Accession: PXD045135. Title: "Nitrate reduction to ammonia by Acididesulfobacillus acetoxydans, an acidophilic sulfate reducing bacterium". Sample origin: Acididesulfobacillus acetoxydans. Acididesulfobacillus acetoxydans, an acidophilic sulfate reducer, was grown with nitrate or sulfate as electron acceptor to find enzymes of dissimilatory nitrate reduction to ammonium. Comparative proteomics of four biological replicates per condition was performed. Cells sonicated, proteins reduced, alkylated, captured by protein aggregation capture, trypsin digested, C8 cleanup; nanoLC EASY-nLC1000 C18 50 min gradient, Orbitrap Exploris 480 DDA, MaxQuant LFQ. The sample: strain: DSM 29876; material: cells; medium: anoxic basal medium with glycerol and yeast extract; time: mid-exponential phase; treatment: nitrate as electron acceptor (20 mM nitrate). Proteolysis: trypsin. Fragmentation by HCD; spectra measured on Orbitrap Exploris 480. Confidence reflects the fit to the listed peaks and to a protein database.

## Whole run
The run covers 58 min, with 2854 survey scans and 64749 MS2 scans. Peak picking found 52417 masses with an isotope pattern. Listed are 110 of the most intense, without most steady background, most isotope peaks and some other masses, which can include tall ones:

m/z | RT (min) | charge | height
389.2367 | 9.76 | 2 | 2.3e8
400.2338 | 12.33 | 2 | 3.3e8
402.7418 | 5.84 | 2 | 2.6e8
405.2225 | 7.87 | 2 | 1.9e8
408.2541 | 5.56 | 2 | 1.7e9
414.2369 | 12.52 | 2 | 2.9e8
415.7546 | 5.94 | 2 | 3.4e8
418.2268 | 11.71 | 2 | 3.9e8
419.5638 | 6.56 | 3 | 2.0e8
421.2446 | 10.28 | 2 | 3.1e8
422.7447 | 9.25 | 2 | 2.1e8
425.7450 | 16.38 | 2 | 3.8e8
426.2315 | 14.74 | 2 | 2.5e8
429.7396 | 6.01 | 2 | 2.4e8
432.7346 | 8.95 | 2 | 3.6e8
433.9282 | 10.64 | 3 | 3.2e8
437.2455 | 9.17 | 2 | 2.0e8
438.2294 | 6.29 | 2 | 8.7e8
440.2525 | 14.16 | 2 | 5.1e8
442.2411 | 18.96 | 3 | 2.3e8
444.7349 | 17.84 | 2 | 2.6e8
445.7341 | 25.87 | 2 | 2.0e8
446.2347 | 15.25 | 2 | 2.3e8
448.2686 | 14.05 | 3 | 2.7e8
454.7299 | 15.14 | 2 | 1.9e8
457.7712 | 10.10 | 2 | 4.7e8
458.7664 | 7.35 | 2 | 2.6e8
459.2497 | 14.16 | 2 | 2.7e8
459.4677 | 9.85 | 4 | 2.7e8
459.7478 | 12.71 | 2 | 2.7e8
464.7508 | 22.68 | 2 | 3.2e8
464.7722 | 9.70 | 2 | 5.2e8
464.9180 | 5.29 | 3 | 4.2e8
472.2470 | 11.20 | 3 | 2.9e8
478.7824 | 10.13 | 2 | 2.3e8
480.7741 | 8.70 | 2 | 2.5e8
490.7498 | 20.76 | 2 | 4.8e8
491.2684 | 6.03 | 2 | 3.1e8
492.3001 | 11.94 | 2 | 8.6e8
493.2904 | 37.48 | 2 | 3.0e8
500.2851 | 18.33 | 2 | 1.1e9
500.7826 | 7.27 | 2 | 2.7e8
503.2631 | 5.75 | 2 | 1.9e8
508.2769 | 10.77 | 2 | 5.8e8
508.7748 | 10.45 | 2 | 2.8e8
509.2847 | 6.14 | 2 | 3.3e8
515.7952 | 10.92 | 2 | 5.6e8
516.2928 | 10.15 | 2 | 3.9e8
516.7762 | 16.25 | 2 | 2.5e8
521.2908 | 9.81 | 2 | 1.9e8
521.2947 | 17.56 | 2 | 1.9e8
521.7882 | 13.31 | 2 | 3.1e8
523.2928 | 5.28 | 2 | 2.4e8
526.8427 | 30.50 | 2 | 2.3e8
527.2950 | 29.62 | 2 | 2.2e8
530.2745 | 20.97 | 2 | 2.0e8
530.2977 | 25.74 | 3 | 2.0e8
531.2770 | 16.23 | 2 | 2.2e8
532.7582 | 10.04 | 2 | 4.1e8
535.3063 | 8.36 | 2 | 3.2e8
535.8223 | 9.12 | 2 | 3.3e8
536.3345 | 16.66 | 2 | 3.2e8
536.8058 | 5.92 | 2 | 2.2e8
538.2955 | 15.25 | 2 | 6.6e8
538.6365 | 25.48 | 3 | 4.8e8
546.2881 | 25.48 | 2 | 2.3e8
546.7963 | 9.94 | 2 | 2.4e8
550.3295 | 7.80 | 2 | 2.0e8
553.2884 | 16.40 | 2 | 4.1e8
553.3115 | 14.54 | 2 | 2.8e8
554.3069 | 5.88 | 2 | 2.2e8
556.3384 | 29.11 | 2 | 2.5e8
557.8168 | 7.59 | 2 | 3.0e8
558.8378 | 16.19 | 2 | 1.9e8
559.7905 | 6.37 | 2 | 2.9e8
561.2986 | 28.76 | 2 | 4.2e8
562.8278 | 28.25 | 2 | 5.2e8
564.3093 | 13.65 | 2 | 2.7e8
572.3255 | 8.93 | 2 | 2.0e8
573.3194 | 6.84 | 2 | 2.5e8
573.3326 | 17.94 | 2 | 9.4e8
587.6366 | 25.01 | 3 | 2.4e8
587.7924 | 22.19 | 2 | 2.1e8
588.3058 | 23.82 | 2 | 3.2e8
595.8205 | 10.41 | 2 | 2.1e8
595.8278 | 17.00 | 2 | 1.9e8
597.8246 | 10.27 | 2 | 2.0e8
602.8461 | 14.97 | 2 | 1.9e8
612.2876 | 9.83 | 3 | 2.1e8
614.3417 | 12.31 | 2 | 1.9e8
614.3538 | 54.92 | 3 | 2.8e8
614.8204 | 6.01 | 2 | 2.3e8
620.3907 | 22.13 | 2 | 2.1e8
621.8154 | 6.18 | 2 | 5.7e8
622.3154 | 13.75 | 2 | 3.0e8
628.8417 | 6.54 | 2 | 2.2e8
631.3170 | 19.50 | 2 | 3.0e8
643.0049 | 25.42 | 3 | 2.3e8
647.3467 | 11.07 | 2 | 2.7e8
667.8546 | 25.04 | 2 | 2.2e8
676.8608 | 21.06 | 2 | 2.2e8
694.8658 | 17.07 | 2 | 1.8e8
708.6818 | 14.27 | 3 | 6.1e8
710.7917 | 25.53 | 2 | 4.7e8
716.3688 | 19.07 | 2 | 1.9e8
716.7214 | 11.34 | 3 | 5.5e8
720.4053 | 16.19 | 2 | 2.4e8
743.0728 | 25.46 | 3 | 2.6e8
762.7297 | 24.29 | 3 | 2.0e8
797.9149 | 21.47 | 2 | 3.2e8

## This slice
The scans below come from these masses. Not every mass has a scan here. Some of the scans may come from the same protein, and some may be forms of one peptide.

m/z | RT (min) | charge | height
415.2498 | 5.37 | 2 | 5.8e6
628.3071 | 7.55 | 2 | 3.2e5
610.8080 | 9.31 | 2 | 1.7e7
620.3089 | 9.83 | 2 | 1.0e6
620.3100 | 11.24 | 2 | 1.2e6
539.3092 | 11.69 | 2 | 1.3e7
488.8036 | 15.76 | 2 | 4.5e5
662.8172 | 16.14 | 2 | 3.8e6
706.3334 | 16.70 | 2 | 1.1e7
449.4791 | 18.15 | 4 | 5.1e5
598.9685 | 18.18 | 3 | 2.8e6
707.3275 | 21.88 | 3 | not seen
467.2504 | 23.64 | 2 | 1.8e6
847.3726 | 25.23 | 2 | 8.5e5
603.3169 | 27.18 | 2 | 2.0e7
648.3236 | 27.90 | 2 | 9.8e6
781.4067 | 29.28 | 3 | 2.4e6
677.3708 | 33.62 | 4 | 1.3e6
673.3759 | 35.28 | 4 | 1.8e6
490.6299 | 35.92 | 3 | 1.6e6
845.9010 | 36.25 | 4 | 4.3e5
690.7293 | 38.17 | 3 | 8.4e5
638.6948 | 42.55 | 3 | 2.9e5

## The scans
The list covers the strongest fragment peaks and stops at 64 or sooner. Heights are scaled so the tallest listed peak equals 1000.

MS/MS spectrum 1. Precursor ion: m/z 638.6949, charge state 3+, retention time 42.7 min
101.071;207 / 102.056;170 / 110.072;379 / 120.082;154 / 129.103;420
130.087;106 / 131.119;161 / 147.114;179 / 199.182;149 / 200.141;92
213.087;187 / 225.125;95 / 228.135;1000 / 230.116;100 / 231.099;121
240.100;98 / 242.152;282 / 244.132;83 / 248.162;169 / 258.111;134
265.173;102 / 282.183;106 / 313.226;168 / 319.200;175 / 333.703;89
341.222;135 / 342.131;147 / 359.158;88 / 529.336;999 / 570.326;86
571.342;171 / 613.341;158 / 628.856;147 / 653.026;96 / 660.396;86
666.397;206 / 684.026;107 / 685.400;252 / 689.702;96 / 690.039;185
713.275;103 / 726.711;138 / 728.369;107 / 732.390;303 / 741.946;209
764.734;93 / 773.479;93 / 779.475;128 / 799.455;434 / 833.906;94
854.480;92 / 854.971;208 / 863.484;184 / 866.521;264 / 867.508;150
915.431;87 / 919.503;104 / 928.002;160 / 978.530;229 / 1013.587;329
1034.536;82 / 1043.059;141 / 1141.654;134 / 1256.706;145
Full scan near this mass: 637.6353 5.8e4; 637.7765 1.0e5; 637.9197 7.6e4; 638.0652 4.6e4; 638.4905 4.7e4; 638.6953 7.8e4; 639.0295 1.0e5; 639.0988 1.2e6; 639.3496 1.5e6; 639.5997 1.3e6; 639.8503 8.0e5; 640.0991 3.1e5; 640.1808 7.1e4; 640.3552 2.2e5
Match: DDLTRDQALLLLTDLAK (prob. 0.90)
Source protein: Cytosolic protein (DEACI_0978, A0A8S0W9E1)
Fragment annotation:
101.071,imm(Q)
129.103,y(1)-H2O
130.087,y(1)-NH3
147.114,y(1)
200.141,y(2)-H2O
313.226,y(3)-H2O
660.396,y(6)
773.479,y(7)
915.431,b(8)
Probably co-isolated: GGLLQETEQDLLDKFSLHPLATK/4 at m/z 639.10, with b(3) 228.135, y(2) 248.162, y(3) 319.200, y(5) 529.336, y(6) 666.397, y(7) 779.475, y(11) 1256.706

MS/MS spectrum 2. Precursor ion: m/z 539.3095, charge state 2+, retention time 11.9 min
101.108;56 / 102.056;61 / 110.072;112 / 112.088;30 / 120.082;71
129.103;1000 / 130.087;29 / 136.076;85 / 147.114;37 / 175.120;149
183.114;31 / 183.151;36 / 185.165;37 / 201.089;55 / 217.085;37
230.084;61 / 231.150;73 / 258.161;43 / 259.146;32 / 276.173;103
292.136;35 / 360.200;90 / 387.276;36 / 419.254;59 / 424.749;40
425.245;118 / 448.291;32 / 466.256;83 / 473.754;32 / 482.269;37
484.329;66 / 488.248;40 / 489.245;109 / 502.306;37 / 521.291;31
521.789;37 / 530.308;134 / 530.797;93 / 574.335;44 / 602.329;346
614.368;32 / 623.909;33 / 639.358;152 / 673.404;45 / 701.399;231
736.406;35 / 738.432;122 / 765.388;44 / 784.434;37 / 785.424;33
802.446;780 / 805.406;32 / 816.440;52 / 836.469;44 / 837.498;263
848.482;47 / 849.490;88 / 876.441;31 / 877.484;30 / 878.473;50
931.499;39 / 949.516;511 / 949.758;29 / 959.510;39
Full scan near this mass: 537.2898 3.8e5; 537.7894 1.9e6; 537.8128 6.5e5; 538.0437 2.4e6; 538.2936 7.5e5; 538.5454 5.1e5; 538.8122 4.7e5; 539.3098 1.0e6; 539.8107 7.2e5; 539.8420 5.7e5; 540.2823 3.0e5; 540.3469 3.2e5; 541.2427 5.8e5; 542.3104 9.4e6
Match: KFTVIEANR (prob. 0.99)
Source protein: Cytosolic protein (DEACI_0978, A0A8S0W9E1)
Fragment annotation:
101.108,a(1)
102.056,imm(E)
112.088,imm(R-NH3)
120.082,imm(F)
175.120,y(1)
201.089,internal-EA
258.161,b(2)-H2O
259.146,b(2)-NH3
276.173,b(2)
360.200,y(3)
466.256,y(8)-H2O²⁺
489.245,y(4)
530.308,prec-H2O²⁺
530.797,prec-NH3²⁺
602.329,y(5)
701.399,y(6)
784.434,y(7)-H2O
785.424,y(7)-NH3
802.446,y(7)
931.499,y(8)-H2O
949.516,y(8)
Probably co-isolated: KIVVHDLVR/2 at m/z 539.84, with y(3) 387.276, y(5) 639.358, y(6) 738.432, y(7) 837.498

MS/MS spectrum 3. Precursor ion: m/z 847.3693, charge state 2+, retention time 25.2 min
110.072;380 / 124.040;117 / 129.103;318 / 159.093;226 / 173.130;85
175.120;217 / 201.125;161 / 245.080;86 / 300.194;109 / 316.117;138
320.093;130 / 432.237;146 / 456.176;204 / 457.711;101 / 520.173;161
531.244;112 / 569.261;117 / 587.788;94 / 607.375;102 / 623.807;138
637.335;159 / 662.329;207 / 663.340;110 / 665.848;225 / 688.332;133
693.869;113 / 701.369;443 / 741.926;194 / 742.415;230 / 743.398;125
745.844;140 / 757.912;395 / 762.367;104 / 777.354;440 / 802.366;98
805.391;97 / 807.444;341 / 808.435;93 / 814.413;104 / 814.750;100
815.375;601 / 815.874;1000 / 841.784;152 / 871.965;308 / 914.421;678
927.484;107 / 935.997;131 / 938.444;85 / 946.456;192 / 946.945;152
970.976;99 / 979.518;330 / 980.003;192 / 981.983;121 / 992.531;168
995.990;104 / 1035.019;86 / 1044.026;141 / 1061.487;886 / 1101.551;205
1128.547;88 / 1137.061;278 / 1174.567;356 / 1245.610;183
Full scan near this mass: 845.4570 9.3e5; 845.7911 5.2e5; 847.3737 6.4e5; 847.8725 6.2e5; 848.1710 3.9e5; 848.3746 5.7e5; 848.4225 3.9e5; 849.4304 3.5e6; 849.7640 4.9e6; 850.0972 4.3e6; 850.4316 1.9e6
Match: GM[+15.9949]DEAIFHDTEAWR (prob. 0.99)
Source protein: Cytosolic protein (DEACI_0978, A0A8S0W9E1)
Fragment annotation:
110.072,imm(H)
159.093,imm(W)
175.120,y(1)
316.117,internal-DEA
320.093,b(3)
432.237,y(3)
456.176,b(5)-CH4SO
457.711,y(7)²⁺
520.173,b(5)
531.244,y(8)²⁺
569.261,b(6)-CH4SO
587.788,y(9)²⁺
662.329,y(5)
777.354,y(6)
815.375,prec-CH4SO²⁺
815.874,prec-CH4SO²⁺ isotope
914.421,y(7)
1061.487,y(8)
1174.567,y(9)
1245.610,y(10)

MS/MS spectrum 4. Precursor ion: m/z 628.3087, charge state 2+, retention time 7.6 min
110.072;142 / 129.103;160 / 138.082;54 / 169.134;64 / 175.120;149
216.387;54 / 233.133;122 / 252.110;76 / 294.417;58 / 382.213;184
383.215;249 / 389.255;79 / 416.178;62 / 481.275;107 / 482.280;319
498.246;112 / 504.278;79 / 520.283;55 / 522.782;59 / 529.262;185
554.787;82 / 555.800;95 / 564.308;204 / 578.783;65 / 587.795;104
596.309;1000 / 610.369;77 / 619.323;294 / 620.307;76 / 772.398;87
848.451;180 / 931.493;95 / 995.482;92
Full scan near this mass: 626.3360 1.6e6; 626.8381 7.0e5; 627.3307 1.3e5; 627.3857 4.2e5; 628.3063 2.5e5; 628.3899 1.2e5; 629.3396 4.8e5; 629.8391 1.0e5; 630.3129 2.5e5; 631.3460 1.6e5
Match: M[+15.9949]LM[+15.9949]TKDDLTR (prob. 0.99)
Source protein: Cytosolic protein (DEACI_0978, A0A8S0W9E1)
Fragment annotation:
175.120,y(1)
233.133,a(2)
389.255,y(3)
498.246,y(8)²⁺
504.278,y(4)
554.787,y(9)²⁺
596.309,prec-CH4SO²⁺
848.451,y(7)
931.493,y(8)-CH4SO
995.482,y(8)

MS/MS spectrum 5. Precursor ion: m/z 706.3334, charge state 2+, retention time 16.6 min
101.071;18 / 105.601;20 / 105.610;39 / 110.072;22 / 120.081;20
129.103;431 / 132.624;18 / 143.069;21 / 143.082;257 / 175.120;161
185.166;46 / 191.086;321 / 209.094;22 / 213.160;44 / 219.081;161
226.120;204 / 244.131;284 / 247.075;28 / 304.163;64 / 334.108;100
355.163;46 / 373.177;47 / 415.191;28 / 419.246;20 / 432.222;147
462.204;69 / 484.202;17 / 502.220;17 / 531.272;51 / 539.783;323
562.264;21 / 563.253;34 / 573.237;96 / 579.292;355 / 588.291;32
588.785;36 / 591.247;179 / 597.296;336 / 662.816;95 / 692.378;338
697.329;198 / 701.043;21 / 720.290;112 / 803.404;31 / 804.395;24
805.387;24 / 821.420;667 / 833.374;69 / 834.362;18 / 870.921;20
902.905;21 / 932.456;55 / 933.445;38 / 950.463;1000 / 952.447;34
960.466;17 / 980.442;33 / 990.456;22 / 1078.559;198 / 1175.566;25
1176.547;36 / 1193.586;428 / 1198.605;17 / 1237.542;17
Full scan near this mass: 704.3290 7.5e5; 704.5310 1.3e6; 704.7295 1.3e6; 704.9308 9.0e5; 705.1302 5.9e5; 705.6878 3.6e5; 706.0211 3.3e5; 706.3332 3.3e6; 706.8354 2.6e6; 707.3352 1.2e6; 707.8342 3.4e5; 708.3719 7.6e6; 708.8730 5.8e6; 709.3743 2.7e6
Match: SMDKEELFQER (prob. 0.99)
Source protein: Uroporphyrinogen decarboxylase (DEACI_1430, A0A8S0XW31)
Fragment annotation:
101.071,imm(Q)
120.081,imm(F)
175.120,y(1)
191.086,a(2)
219.081,b(2)
244.131,internal-DK
247.075,internal-MD
304.163,y(2)
334.108,b(3)
432.222,y(3)
462.204,b(4)
502.220,internal-DKEE
531.272,y(8)-NH3²⁺
539.783,y(8)²⁺
562.264,y(4)-NH3
563.253,a(5)
573.237,b(5)-H2O
579.292,y(4)
588.291,y(9)-H2O²⁺
588.785,y(9)-NH3²⁺
591.247,b(5)
597.296,y(9)²⁺
662.816,y(10)²⁺
692.378,y(5)
697.329,prec-H2O²⁺
720.290,b(6)
803.404,y(6)-H2O
804.395,y(6)-NH3
821.420,y(6)
833.374,b(7)
932.456,y(7)-H2O
950.463,y(7)
952.447,a(8)
980.442,b(8)
1078.559,y(8)
1175.566,y(9)-H2O
1193.586,y(9)
1237.542,b(10)

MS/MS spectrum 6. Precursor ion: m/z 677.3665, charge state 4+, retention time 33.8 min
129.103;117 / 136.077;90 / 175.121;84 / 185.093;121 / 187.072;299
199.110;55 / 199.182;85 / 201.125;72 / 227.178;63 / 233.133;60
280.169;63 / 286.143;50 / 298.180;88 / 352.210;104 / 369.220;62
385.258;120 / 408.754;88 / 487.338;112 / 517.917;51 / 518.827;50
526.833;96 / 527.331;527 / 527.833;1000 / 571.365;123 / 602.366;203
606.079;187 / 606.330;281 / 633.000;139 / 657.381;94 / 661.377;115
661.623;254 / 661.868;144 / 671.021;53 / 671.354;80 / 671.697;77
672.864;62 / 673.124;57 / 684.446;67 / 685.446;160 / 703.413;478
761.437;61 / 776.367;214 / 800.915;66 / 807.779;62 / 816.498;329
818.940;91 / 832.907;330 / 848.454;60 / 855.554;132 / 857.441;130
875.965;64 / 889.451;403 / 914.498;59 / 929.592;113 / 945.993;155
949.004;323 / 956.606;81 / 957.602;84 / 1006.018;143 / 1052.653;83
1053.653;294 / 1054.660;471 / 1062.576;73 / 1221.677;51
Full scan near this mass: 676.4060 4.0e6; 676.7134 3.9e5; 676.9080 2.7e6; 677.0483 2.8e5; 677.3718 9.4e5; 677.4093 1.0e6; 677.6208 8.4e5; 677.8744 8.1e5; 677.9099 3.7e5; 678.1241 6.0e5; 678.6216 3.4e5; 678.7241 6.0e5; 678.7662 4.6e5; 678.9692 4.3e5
Match: M[+15.9949]LM[+15.9949]TKDDLTRDQALLLLTDLAKR (prob. 0.90)
Source protein: Cytosolic protein (DEACI_0978, A0A8S0W9E1)
Fragment annotation:
175.121,y(1)
233.133,a(2)
352.210,y(6)²⁺
408.754,y(7)²⁺
487.338,y(4)
517.917,b(13)³⁺
602.366,y(5)
661.377,prec-CH4SO⁴⁺
661.623,prec-CH4SO⁴⁺ isotope
661.868,prec-CH4SO⁴⁺ 2nd isotope
672.864,prec-H2O⁴⁺
673.124,prec-NH3⁴⁺
703.413,y(6)
776.367,b(13)²⁺
816.498,y(7)
832.907,b(14)²⁺
889.451,b(15)²⁺
929.592,y(8)
945.993,b(16)²⁺

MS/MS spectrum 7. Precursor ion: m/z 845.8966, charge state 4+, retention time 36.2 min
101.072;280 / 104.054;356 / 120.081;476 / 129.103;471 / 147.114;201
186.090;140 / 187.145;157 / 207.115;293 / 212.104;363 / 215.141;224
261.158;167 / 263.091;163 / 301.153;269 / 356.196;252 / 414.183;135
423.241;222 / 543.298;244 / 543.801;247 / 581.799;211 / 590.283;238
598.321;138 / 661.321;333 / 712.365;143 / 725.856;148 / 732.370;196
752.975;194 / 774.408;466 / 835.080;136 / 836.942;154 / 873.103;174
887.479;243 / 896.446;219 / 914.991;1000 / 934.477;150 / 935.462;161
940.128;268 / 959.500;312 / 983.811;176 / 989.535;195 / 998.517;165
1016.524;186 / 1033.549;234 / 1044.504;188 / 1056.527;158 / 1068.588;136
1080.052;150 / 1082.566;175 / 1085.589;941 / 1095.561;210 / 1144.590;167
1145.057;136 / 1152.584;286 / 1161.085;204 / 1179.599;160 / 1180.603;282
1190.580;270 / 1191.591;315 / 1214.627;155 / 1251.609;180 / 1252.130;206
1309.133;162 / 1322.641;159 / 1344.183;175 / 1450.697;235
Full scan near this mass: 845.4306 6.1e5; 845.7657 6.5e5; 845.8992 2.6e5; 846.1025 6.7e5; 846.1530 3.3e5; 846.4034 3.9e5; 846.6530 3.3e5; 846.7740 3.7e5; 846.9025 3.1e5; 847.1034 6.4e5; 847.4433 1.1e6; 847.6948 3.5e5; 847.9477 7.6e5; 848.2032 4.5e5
Match: GTAAMMMANGSAQQAAAHWAKDFGMPGSISGISK (prob. 0.90)
Source protein: Uroporphyrinogen decarboxylase (DEACI_1430, A0A8S0XW31)
Fragment annotation:
101.072,imm(Q)
104.054,imm(M)
120.081,imm(F)
129.103,y(1)-H2O
147.114,y(1)
212.104,b(3)-H2O
301.153,b(4)
414.183,b(5)-H2O
423.241,y(9)²⁺
581.799,y(12)-H2O²⁺
712.365,y(14)²⁺
896.446,y(27)³⁺
940.128,y(28)³⁺
959.500,y(10)-NH3
983.811,y(29)³⁺
1016.524,y(11)-NH3
1033.549,y(11)
1080.052,y(21)²⁺
1179.599,y(23)²⁺
1180.603,y(12)
1251.609,y(25)²⁺
1344.183,y(27)²⁺

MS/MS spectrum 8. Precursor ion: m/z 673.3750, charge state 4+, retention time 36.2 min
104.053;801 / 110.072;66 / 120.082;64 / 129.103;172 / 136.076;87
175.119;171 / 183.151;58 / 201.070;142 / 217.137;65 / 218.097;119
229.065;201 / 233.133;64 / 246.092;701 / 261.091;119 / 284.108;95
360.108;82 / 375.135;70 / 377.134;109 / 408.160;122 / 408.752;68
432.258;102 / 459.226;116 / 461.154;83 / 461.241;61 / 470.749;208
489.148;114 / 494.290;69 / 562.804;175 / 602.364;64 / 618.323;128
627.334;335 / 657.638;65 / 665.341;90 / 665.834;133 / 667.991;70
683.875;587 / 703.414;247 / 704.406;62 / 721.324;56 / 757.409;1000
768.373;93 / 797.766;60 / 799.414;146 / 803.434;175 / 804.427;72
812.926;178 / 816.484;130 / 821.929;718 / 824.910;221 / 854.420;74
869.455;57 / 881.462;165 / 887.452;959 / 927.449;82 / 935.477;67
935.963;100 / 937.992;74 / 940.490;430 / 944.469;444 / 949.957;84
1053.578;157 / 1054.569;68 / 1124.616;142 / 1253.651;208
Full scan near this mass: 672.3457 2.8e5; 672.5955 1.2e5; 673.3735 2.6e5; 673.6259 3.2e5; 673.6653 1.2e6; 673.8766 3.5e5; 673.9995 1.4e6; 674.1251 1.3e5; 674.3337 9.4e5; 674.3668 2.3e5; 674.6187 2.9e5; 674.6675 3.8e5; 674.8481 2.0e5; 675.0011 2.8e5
Match: MLM[+15.9949]TKDDLTRDQALLLLTDLAKR (prob. 0.45) or M[+15.9949]LMTKDDLTRDQALLLLTDLAKR (prob. 0.45)
Source protein: Cytosolic protein (DEACI_0978, A0A8S0W9E1)
Fragment annotation (first sequence):
104.053,imm(M)
175.119,y(1)
217.137,a(2)
408.752,y(7)²⁺
602.364,y(5)
703.414,y(6)
768.373,b(13)²⁺
824.910,b(14)²⁺
881.462,b(15)²⁺
937.992,b(16)²⁺
Probably co-isolated: MNMEFIEAIHELEKER/3 at m/z 673.66, with b(2) 246.092, b(3) 377.134, y(3) 432.258, y(6) 803.434, y(7) 940.490, y(8) 1053.578, y(9) 1124.616, y(10) 1253.651

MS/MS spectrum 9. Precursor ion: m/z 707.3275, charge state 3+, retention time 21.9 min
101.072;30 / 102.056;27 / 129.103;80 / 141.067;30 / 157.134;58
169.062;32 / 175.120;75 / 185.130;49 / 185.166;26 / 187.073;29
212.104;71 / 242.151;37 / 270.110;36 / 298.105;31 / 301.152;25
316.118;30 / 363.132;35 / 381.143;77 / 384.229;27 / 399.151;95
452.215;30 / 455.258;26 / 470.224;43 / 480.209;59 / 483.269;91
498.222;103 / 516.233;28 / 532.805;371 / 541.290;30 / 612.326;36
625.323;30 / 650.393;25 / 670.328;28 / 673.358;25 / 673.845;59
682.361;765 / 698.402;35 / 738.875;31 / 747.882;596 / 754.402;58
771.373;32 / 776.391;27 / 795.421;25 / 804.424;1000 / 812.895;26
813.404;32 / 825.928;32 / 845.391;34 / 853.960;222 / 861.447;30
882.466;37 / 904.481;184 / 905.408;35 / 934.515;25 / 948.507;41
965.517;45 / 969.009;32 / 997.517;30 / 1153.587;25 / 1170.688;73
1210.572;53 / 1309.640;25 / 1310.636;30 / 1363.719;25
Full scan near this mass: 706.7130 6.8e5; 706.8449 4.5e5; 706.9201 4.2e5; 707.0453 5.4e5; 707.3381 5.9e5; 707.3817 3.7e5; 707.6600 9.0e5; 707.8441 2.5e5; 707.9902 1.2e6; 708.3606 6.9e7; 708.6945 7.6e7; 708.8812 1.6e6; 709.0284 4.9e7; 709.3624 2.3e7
Match: GTAAM[+15.9949]MMANGSAQQAAAHWAK (prob. 0.45) or GTAAMM[+15.9949]MANGSAQQAAAHWAK (prob. 0.40)
Source protein: Uroporphyrinogen decarboxylase (DEACI_1430, A0A8S0XW31)
Fragment annotation (first sequence):
101.072,imm(Q)
129.103,y(1)-H2O
141.067,b(2)-H2O
212.104,b(3)-H2O
301.152,b(4)
541.290,y(4)
612.326,y(5)
670.328,y(13)²⁺
754.402,y(7)
771.373,y(15)²⁺
882.466,y(8)

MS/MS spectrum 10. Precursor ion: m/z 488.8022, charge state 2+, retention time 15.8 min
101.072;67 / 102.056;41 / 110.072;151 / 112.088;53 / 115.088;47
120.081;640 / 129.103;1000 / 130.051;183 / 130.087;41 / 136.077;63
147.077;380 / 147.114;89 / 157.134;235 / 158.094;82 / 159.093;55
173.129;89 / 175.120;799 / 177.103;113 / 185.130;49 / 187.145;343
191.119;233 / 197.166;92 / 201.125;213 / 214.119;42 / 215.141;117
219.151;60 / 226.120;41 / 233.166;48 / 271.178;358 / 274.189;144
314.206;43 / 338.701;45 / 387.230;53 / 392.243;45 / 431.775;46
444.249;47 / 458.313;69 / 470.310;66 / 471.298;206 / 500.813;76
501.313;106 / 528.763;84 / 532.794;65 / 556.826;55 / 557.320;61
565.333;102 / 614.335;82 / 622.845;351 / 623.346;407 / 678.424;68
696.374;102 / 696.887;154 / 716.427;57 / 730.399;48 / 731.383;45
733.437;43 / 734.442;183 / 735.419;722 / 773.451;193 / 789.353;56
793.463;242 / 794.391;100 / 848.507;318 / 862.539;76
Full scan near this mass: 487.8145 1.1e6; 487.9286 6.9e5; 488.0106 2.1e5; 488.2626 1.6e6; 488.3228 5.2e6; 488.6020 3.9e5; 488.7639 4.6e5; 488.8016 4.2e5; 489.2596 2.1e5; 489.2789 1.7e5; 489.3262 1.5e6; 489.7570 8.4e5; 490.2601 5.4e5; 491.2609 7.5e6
Match: KIGGYGLIR (prob. 0.98)
Source protein: NADH-quinone oxidoreductase subunit M (DEACI_0896, A0A8S0Y424)
Fragment annotation:
112.088,imm(R-NH3)
136.077,imm(Y)
158.094,y(1)-NH3
175.120,y(1)
271.178,y(2)-NH3
458.313,y(4)
735.419,y(7)
848.507,y(8)

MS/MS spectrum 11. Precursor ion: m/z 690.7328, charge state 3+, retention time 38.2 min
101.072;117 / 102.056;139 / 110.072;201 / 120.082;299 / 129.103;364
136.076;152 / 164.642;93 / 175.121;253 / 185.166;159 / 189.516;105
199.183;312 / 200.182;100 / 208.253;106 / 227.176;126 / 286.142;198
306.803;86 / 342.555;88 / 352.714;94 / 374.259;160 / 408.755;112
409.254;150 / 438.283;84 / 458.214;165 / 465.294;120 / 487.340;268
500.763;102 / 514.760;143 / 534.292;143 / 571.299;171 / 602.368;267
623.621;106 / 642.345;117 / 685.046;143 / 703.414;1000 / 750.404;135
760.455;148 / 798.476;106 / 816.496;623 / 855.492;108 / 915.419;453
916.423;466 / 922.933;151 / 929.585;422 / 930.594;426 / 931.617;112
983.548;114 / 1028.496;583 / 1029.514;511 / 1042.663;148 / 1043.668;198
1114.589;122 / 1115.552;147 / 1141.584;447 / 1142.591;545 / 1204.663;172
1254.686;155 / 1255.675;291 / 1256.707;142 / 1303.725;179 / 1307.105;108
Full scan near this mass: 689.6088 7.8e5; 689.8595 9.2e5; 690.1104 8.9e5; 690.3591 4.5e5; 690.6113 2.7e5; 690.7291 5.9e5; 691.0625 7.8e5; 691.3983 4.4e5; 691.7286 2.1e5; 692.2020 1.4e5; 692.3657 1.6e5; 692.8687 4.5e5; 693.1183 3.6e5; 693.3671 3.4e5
Against scan 1, the neutral mass is about 156.11 Da heavier. Recurring here: scan 1's b(8). Moved by the same mass: that scan's y(6) to 816.496 (y(7) here), y(7) to 929.585 (y(8) here).
Match: DDLTRDQALLLLTDLAKR (prob. 0.90)
Source protein: Cytosolic protein (DEACI_0978, A0A8S0W9E1)
Fragment annotation:
101.072,imm(Q)
175.121,y(1)
199.183,internal-LL-CO
227.176,internal-LL
374.259,y(3)
408.755,y(7)²⁺
458.214,b(8)²⁺
465.294,y(8)²⁺
487.340,y(4)
514.760,b(9)²⁺
571.299,b(10)²⁺
602.368,y(5)
685.046,prec-NH3³⁺
703.414,y(6)
798.476,y(7)-H2O
816.496,y(7)
855.492,y(15)-NH3²⁺
915.419,b(8)
916.423,b(8) isotope
929.585,y(8)
930.594,y(8) isotope
1028.496,b(9)
1042.663,y(9)
1141.584,b(10)
1142.591,b(10) isotope
1254.686,b(11)

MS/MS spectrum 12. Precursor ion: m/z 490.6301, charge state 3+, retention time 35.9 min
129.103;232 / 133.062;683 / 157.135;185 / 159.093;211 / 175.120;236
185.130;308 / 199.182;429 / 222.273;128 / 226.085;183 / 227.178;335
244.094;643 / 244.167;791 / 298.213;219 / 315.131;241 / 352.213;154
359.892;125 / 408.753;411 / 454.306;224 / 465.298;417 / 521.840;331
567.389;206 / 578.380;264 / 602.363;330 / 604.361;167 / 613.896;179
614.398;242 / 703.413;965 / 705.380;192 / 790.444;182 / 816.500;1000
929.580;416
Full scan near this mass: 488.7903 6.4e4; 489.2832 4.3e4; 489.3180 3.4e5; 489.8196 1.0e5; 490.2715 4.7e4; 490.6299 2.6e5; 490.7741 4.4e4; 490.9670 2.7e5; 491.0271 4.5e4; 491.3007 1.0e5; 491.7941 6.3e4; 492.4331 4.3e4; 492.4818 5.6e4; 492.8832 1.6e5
Against scan 11, this peptide measures about 600.31 Da lighter. Shared peaks include scan 11's y(1), y(5), y(6), y(7), y(7)²⁺, y(8) and y(8)²⁺.
Match: DQALLLLTDLAKR (prob. 0.99)
Source protein: Cytosolic protein (DEACI_0978, A0A8S0W9E1)
Fragment annotation:
157.135,internal-AL-CO
175.120,y(1)
185.130,internal-AL
199.182,internal-LL-CO
226.085,b(2)-H2O
227.178,internal-LL
244.094,b(2)
244.167,y(4)²⁺
298.213,internal-ALL
315.131,b(3)
352.213,y(6)²⁺
408.753,y(7)²⁺
465.298,y(8)²⁺
521.840,y(9)²⁺
578.380,y(10)²⁺
602.363,y(5)
613.896,y(11)²⁺
614.398,y(11)²⁺ isotope
703.413,y(6)
816.500,y(7)
929.580,y(8)
Probably co-isolated: KHPGIAWLLPIPK/3 at m/z 490.64, with y(4) 454.306, y(5) 567.389, b(6) 604.361, b(7) 790.444

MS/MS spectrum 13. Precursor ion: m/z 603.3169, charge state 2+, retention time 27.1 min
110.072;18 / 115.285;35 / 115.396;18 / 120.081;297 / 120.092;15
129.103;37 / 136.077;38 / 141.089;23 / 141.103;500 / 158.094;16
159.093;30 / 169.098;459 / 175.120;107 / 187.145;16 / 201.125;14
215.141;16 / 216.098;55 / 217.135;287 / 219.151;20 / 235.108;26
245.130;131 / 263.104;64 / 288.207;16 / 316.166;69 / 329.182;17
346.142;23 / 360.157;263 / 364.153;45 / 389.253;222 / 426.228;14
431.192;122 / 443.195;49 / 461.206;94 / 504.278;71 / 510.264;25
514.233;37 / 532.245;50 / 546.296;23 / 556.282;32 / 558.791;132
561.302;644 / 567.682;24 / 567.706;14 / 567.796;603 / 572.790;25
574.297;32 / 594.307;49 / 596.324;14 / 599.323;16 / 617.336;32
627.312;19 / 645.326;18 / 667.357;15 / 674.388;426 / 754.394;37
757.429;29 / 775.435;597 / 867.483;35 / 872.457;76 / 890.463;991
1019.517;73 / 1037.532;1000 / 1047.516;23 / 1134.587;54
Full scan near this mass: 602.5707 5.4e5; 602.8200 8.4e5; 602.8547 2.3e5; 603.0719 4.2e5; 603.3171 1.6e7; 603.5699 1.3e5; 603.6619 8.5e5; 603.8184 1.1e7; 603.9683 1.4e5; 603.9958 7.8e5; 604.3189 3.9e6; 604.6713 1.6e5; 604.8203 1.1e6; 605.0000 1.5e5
Match: APFDTLGDTLR (prob. 0.99)
Source protein: Uroporphyrinogen decarboxylase (DEACI_1430, A0A8S0XW31)
Fragment annotation:
120.081,imm(F)
141.103,a(2)
158.094,y(1)-NH3
169.098,b(2)
175.120,y(1)
187.145,internal-TL-CO
215.141,internal-TL
217.135,internal-PF-CO
235.108,internal-FD-CO
245.130,internal-PF
263.104,internal-FD
288.207,y(2)
316.166,b(3)
329.182,y(6)-NH3²⁺
346.142,internal-FDT-H2O
360.157,internal-PFD
364.153,internal-FDT
389.253,y(3)
431.192,b(4)
461.206,internal-PFDT
504.278,y(4)
510.264,y(9)-H2O²⁺
514.233,b(5)-H2O
532.245,b(5)
558.791,y(10)-H2O²⁺
561.302,y(5)
567.796,y(10)²⁺
594.307,prec-H2O²⁺
617.336,a(6)
627.312,b(6)-H2O
645.326,b(6)
674.388,y(6)
757.429,y(7)-H2O
775.435,y(7)
872.457,y(8)-H2O
890.463,y(8)
1019.517,y(9)-H2O
1037.532,y(9)
1134.587,y(10)

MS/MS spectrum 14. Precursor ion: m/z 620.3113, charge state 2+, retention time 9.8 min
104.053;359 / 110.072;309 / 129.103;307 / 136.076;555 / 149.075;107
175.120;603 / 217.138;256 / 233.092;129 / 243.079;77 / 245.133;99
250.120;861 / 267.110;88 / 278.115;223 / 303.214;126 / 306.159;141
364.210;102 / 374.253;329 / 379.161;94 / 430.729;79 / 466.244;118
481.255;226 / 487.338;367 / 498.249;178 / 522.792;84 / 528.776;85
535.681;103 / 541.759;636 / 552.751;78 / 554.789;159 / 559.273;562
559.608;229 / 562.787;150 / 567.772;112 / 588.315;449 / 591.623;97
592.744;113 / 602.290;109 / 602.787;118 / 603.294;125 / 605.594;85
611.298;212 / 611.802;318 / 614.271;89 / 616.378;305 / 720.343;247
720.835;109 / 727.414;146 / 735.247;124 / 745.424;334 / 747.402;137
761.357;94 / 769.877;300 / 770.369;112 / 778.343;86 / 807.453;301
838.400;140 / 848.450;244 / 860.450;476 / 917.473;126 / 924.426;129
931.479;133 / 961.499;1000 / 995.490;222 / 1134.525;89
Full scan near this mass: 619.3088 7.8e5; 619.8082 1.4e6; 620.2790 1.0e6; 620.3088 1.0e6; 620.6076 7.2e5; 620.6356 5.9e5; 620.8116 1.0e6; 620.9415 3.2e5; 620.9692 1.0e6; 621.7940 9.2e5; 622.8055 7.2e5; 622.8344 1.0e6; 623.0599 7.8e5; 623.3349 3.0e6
Relative to scan 4, the neutral mass is about 15.99 Da lighter. The peaks in common include scan 4's y(1), y(7), y(8), y(8)²⁺ and y(9)²⁺.
Match: MLM[+15.9949]TKDDLTR (prob. 0.99)
Source protein: Cytosolic protein (DEACI_0978, A0A8S0W9E1)
Fragment annotation:
104.053,imm(M)
175.120,y(1)
217.138,a(2)
245.133,b(2)
466.244,y(8)-CH4SO²⁺
498.249,y(8)²⁺
522.792,y(9)-CH4SO²⁺
554.789,y(9)²⁺
611.802,prec-NH3²⁺
747.402,y(6)
848.450,y(7)
995.490,y(8)

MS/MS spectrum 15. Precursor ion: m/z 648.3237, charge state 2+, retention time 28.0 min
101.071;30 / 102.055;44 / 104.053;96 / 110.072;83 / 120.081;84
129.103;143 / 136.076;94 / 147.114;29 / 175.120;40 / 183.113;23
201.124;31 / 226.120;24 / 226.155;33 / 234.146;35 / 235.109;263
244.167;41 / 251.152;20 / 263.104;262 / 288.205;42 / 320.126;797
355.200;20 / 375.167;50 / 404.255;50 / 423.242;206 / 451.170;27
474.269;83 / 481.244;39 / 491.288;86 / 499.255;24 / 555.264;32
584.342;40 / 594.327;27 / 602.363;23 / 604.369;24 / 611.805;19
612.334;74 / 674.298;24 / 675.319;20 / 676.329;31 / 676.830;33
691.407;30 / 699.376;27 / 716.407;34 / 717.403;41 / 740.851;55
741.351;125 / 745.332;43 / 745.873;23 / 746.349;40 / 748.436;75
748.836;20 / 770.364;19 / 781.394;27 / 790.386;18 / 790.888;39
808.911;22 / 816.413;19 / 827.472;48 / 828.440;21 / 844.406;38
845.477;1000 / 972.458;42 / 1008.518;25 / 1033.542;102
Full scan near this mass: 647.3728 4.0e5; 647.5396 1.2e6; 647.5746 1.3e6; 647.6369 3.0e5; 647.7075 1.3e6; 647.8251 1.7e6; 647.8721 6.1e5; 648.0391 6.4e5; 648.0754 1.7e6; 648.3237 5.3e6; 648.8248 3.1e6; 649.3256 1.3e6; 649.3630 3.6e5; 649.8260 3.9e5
Against scan 7, the neutral mass is about 2084.92 Da lighter. The peaks in common include that scan's y(1), y(9)²⁺ and y(11).
Match: DFGMPGSISGISK (prob. 0.99)
Source protein: Uroporphyrinogen decarboxylase (DEACI_1430, A0A8S0XW31)
Fragment annotation:
104.053,imm(M)
120.081,imm(F)
129.103,y(1)-H2O
147.114,y(1)
183.113,internal-SI-H2O
201.124,internal-SI
234.146,y(2)
235.109,a(2)
263.104,b(2)
320.126,b(3)
355.200,internal-PGSI
404.255,y(4)
423.242,y(9)²⁺
451.170,b(4)
491.288,y(5)
499.255,internal-PGSISG
604.369,y(6)
691.407,y(7)
827.472,y(9)-H2O
845.477,y(9)
1033.542,y(11)
Probably co-isolated: RAGEMEAVQHLEEVYENKGEIR/4 at m/z 647.57, with y(1) 175.120, y(2) 288.205, y(4) 474.269, y(5) 602.363, b(6) 674.298, y(6) 716.407, b(7) 745.332, b(8) 844.406, b(9) 972.458, y(8) 1008.518

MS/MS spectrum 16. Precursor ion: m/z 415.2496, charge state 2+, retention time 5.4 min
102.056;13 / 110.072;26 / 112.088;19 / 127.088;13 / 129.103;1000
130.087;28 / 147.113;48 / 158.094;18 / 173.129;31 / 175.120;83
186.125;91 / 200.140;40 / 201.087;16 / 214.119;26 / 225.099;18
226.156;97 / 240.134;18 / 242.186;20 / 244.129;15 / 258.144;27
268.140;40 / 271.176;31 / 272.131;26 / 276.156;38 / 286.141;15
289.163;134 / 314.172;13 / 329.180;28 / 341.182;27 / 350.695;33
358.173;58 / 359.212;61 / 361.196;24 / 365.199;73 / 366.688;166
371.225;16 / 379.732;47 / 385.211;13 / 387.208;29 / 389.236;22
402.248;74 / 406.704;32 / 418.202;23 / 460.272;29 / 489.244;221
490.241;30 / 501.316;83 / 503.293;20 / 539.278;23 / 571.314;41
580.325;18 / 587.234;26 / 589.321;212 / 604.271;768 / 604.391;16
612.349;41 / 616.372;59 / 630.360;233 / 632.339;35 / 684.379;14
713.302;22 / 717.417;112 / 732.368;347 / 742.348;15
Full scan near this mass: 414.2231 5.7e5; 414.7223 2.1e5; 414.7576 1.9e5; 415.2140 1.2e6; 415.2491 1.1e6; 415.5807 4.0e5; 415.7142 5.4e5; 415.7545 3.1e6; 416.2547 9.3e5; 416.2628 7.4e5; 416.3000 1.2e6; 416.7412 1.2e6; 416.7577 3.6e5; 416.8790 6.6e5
Match: AKEVLGGR (prob. 0.99)
Source protein: Uroporphyrinogen decarboxylase (DEACI_1430, A0A8S0XW31)
Fragment annotation:
102.056,imm(E)
112.088,imm(R-NH3)
158.094,y(1)-NH3
175.120,y(1)
200.140,b(2)
289.163,y(3)
329.180,b(3)
379.732,y(7)²⁺
402.248,y(4)
501.316,y(5)
612.349,y(6)-H2O
630.360,y(6)

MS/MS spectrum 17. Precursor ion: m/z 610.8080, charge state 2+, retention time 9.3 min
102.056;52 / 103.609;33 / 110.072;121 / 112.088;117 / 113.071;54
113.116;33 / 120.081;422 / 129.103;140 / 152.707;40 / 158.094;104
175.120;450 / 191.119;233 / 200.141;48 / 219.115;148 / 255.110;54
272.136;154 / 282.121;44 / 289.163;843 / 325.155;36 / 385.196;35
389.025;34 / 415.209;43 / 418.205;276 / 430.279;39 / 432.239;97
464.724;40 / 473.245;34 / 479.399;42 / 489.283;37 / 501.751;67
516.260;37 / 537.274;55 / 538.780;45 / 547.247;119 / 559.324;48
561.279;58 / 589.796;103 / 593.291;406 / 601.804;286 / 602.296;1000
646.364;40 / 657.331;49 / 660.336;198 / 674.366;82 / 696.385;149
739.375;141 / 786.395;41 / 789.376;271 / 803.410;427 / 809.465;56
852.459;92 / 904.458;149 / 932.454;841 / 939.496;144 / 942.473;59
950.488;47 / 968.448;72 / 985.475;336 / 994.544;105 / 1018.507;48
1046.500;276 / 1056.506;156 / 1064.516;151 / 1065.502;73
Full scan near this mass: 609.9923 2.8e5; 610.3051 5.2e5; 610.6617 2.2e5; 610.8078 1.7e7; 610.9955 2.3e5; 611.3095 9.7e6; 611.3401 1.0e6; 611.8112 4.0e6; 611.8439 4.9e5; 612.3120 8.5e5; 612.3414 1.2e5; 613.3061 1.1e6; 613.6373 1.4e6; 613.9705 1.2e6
Match: FAGRELEENR (prob. 0.99)
Source protein: Uroporphyrinogen decarboxylase (DEACI_1430, A0A8S0XW31)
Fragment annotation:
102.056,imm(E)
112.088,imm(R-NH3)
120.081,imm(F)
158.094,y(1)-NH3
175.120,y(1)
191.119,a(2)
219.115,b(2)
272.136,y(2)-NH3
289.163,y(2)
415.209,b(4)-NH3
418.205,y(3)
432.239,b(4)
464.724,y(7)-NH3²⁺
473.245,y(7)²⁺
501.751,y(8)²⁺
537.274,y(9)²⁺
547.247,y(4)
561.279,b(5)
601.804,prec-H2O²⁺
602.296,prec-NH3²⁺
657.331,b(6)-NH3
660.336,y(5)
674.366,b(6)
786.395,b(7)-NH3
789.376,y(6)
803.410,b(7)
904.458,a(8)
932.454,b(8)
985.475,y(8)-NH3
1018.507,a(9)
1046.500,b(9)
1056.506,y(9)-NH3
Probably co-isolated: QVNAIHEGVVR/2 at m/z 611.34, with y(4) 430.279, y(5) 559.324, y(6) 696.385, y(7) 809.465, y(9) 994.544

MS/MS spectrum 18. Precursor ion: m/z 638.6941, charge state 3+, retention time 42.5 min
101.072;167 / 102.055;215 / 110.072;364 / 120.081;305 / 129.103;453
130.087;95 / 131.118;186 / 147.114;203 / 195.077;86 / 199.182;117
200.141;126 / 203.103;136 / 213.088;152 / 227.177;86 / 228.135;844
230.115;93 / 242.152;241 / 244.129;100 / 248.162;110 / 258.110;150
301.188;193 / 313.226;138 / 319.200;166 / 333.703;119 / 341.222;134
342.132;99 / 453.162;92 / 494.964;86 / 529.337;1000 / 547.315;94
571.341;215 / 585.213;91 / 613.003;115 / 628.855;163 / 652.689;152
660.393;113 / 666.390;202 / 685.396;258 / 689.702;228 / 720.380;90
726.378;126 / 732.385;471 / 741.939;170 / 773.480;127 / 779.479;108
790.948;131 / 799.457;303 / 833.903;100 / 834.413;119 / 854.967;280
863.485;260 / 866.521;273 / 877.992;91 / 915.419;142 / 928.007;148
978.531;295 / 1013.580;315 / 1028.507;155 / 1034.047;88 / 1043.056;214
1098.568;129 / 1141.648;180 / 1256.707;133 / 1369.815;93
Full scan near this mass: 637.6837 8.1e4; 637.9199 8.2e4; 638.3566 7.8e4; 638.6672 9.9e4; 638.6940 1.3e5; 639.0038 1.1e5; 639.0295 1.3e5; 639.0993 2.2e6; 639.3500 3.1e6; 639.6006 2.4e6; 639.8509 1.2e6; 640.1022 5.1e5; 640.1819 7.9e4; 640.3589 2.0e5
Same precursor as scan 1 and at about the same time. The peaks in common include that scan's b(8), y(1), y(6) and y(7).
Match: DDLTRDQALLLLTDLAK (prob. 0.90)
Source protein: Cytosolic protein (DEACI_0978, A0A8S0W9E1)
Fragment annotation:
101.072,imm(Q)
129.103,y(1)-H2O
130.087,y(1)-NH3
147.114,y(1)
200.141,y(2)-H2O
313.226,y(3)-H2O
547.315,y(5)
660.393,y(6)
773.480,y(7)
915.419,b(8)
1028.507,b(9)
Probably co-isolated: GGLLQETEQDLLDKFSLHPLATK/4 at m/z 639.10, with b(3) 228.135, y(2) 248.162, y(3) 319.200, b(4) 341.222, y(5) 529.337, y(7) 779.479, y(9) 1013.580, y(11) 1256.707

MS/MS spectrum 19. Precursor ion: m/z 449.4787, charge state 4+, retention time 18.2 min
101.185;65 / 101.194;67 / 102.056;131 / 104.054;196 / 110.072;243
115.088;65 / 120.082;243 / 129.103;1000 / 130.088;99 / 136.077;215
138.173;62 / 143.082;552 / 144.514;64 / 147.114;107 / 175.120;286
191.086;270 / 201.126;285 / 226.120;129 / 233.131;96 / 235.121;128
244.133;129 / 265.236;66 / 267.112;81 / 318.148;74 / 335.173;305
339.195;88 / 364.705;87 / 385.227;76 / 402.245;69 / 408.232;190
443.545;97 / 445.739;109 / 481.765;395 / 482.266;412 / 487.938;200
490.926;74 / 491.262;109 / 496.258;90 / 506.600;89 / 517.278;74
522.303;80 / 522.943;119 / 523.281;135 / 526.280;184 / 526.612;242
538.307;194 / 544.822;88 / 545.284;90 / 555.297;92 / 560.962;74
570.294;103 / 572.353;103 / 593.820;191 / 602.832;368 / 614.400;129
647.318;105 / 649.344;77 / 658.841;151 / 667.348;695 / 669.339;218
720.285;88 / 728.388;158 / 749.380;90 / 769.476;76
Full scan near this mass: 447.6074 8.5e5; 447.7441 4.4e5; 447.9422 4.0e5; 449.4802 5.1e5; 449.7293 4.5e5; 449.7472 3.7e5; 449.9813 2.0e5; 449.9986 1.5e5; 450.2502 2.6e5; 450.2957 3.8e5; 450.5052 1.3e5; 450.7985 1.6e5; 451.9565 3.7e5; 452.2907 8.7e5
Match: SMDKEELFQERLNR (prob. 0.99)
Source protein: Uroporphyrinogen decarboxylase (DEACI_1430, A0A8S0XW31)
Fragment annotation:
102.056,imm(E)
104.054,imm(M)
120.082,imm(F)
175.120,y(1)
191.086,a(2)
385.227,y(3)-NH3
402.245,y(3)
408.232,y(6)²⁺
481.765,y(7)²⁺
482.266,y(7)²⁺ isotope
487.938,y(11)³⁺
526.280,y(12)³⁺
526.612,y(12)³⁺ isotope
538.307,y(8)²⁺
593.820,y(9)-H2O²⁺
602.832,y(9)²⁺
658.841,y(10)-NH3²⁺
667.348,y(10)²⁺
720.285,b(6)

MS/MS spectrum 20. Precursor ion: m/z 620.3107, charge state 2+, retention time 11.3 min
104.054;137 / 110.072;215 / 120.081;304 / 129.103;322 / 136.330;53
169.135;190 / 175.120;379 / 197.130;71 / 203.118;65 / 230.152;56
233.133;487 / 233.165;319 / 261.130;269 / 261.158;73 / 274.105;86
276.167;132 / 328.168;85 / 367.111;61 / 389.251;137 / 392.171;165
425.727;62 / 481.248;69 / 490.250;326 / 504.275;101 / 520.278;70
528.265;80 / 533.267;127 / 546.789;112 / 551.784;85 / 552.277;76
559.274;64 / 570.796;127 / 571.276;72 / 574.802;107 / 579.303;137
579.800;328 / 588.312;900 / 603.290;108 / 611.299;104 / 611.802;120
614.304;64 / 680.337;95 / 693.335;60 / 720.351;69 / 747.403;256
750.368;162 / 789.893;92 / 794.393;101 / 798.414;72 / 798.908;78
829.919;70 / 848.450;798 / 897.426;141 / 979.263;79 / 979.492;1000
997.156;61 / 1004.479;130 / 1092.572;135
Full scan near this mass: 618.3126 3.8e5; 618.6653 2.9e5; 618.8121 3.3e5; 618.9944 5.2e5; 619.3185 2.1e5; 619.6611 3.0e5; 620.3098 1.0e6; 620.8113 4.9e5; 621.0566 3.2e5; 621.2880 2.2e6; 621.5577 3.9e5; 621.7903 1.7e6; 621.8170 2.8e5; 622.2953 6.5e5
The same precursor as scan 14. A modification may sit on another residue here, which would move the fragments between the two sites. Shared peaks include that scan's y(1), y(6) and y(7).
Match: M[+15.9949]LMTKDDLTR (prob. 0.99)
Source protein: Cytosolic protein (DEACI_0978, A0A8S0W9E1)
Fragment annotation:
104.054,imm(M)
175.120,y(1)
197.130,b(2)-CH4SO
230.152,internal-TK
233.133,a(2)
261.130,b(2)
276.167,y(2)
328.168,b(3)-CH4SO
389.251,y(3)
392.171,b(3)
481.248,y(8)-H2O²⁺
490.250,y(8)²⁺
504.275,y(4)
546.789,y(9)²⁺
588.312,prec-CH4SO²⁺
611.299,prec-H2O²⁺
611.802,prec-NH3²⁺
747.403,y(6)
848.450,y(7)
979.492,y(8)
1092.572,y(9)

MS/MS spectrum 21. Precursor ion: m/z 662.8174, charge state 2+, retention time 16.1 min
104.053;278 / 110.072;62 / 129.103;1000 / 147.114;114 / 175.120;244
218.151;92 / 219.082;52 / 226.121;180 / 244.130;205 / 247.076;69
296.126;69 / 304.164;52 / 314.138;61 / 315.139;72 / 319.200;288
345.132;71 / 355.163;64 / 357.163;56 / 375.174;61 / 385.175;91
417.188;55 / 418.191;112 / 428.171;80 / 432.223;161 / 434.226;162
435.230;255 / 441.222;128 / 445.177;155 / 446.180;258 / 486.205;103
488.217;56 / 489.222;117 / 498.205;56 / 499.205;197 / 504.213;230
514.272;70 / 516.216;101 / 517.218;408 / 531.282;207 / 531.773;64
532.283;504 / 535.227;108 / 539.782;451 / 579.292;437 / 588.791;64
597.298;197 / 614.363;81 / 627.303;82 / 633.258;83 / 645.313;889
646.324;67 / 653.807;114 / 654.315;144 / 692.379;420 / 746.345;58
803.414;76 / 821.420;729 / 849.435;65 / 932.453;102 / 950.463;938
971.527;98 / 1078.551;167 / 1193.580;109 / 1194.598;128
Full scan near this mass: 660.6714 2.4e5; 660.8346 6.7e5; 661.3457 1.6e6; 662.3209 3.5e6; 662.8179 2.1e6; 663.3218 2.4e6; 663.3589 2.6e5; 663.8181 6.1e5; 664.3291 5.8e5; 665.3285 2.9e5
Compared with scan 5, this peptide measures about 87.03 Da lighter. Recurring here: scan 5's y(4), y(5), y(6), y(7), y(8), y(8)²⁺, y(9) and y(9)²⁺. Shifted by that mass: that scan's b(3) to 247.076 (b(2) here), b(4) to 375.174 (b(3) here), b(5) to 504.213 (b(4) here), b(6) to 633.258 (b(5) here), b(7) to 746.345 (b(6) here).
Match: MDKEELFQER (prob. 0.99)
Source protein: Uroporphyrinogen decarboxylase (DEACI_1430, A0A8S0XW31)
Fragment annotation:
104.053,imm(M)
175.120,y(1)
219.082,a(2)
244.130,internal-DK
247.076,b(2)
304.164,y(2)
357.163,b(3)-H2O
375.174,b(3)
432.223,y(3)
486.205,b(4)-H2O
504.213,b(4)
539.782,y(8)²⁺
579.292,y(4)
597.298,y(9)²⁺
633.258,b(5)
653.807,prec-H2O²⁺
692.379,y(5)
746.345,b(6)
803.414,y(6)-H2O
821.420,y(6)
932.453,y(7)-H2O
950.463,y(7)
1078.551,y(8)
1193.580,y(9)

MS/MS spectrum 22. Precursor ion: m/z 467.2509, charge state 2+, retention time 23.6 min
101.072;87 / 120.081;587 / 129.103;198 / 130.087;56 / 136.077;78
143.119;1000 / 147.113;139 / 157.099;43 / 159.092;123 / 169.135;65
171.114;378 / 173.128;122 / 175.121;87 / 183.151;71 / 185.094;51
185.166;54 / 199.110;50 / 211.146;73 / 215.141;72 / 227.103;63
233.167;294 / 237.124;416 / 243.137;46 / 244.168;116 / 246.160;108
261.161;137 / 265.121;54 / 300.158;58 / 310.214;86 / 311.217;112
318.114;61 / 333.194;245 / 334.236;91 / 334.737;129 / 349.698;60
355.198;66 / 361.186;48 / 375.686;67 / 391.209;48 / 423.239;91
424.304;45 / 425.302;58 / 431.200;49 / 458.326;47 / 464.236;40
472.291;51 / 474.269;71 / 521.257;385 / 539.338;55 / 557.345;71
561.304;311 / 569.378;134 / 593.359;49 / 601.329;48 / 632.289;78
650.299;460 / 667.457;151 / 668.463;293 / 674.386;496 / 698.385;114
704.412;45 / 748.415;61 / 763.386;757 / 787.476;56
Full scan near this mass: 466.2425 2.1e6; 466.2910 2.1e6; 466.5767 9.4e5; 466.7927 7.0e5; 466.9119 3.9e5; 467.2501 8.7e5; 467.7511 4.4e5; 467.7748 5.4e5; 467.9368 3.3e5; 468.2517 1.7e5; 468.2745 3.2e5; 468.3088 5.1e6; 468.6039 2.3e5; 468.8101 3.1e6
Match: AVIEGMWK (prob. 0.99)
Source protein: Uroporphyrinogen decarboxylase (DEACI_1430, A0A8S0XW31)
Fragment annotation:
129.103,y(1)-H2O
130.087,y(1)-NH3
143.119,a(2)
147.113,y(1)
159.092,imm(W)
171.114,b(2)
300.158,internal-IEG
318.114,internal-EGM
333.194,y(2)
431.200,internal-IEGM
464.236,y(3)
521.257,y(4)
632.289,y(5)-H2O
650.299,y(5)
763.386,y(6)
Probably co-isolated: FLISEAVR/2 at m/z 467.77, with y(1) 175.121, b(2) 261.161, y(4) 474.269, y(5) 561.304, y(6) 674.386, y(7) 787.476

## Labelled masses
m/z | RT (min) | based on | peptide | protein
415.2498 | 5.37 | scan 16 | AKEVLGGR | Uroporphyrinogen decarboxylase (A0A8S0XW31)
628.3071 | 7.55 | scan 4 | M[+15.9949]LM[+15.9949]TKDDLTR | Cytosolic protein (A0A8S0W9E1)
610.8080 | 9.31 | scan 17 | FAGRELEENR | Uroporphyrinogen decarboxylase (A0A8S0XW31)
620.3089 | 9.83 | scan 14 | MLM[+15.9949]TKDDLTR | Cytosolic protein (A0A8S0W9E1)
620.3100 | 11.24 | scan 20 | M[+15.9949]LMTKDDLTR | Cytosolic protein (A0A8S0W9E1)
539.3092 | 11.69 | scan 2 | KFTVIEANR | Cytosolic protein (A0A8S0W9E1)
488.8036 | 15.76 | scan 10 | KIGGYGLIR | NADH-quinone oxidoreductase subunit M (A0A8S0Y424)
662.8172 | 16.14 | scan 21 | MDKEELFQER | Uroporphyrinogen decarboxylase (A0A8S0XW31)
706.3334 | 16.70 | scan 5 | SMDKEELFQER | Uroporphyrinogen decarboxylase (A0A8S0XW31)
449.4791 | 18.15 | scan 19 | SMDKEELFQERLNR | Uroporphyrinogen decarboxylase (A0A8S0XW31)
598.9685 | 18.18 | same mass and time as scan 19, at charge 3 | SMDKEELFQERLNR | Uroporphyrinogen decarboxylase (A0A8S0XW31)
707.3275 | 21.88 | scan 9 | GTAAM[+15.9949]MMANGSAQQAAAHWAK (site uncertain) | Uroporphyrinogen decarboxylase (A0A8S0XW31)
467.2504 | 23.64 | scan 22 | AVIEGMWK | Uroporphyrinogen decarboxylase (A0A8S0XW31)
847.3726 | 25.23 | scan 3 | GM[+15.9949]DEAIFHDTEAWR | Cytosolic protein (A0A8S0W9E1)
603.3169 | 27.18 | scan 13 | APFDTLGDTLR | Uroporphyrinogen decarboxylase (A0A8S0XW31)
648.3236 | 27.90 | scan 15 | DFGMPGSISGISK | Uroporphyrinogen decarboxylase (A0A8S0XW31)
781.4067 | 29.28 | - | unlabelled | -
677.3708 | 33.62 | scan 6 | M[+15.9949]LM[+15.9949]TKDDLTRDQALLLLTDLAKR | Cytosolic protein (A0A8S0W9E1)
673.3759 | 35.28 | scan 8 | MLM[+15.9949]TKDDLTRDQALLLLTDLAKR (site uncertain) | Cytosolic protein (A0A8S0W9E1)
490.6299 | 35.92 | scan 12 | DQALLLLTDLAKR | Cytosolic protein (A0A8S0W9E1)
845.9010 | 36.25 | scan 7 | GTAAMMMANGSAQQAAAHWAKDFGMPGSISGISK | Uroporphyrinogen decarboxylase (A0A8S0XW31)
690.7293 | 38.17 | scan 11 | DDLTRDQALLLLTDLAKR | Cytosolic protein (A0A8S0W9E1)
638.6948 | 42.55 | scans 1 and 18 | DDLTRDQALLLLTDLAK | Cytosolic protein (A0A8S0W9E1)

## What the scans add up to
- Scans 1, 2, 3, 4, 6, 8, 11, 12, 14, 18 and 20: 7 peptides of Cytosolic protein (DEACI_0978, A0A8S0W9E1). These scans cover residues 1-23 and 40-62 of its 171 residues.
- Scans 5, 7, 9, 13, 15, 16, 17, 19, 21 and 22: 10 peptides of Uroporphyrinogen decarboxylase (DEACI_1430, A0A8S0XW31). These scans cover residues 2-15, 94-103, 156-200, 270-277 and 317-324 of its 391 residues.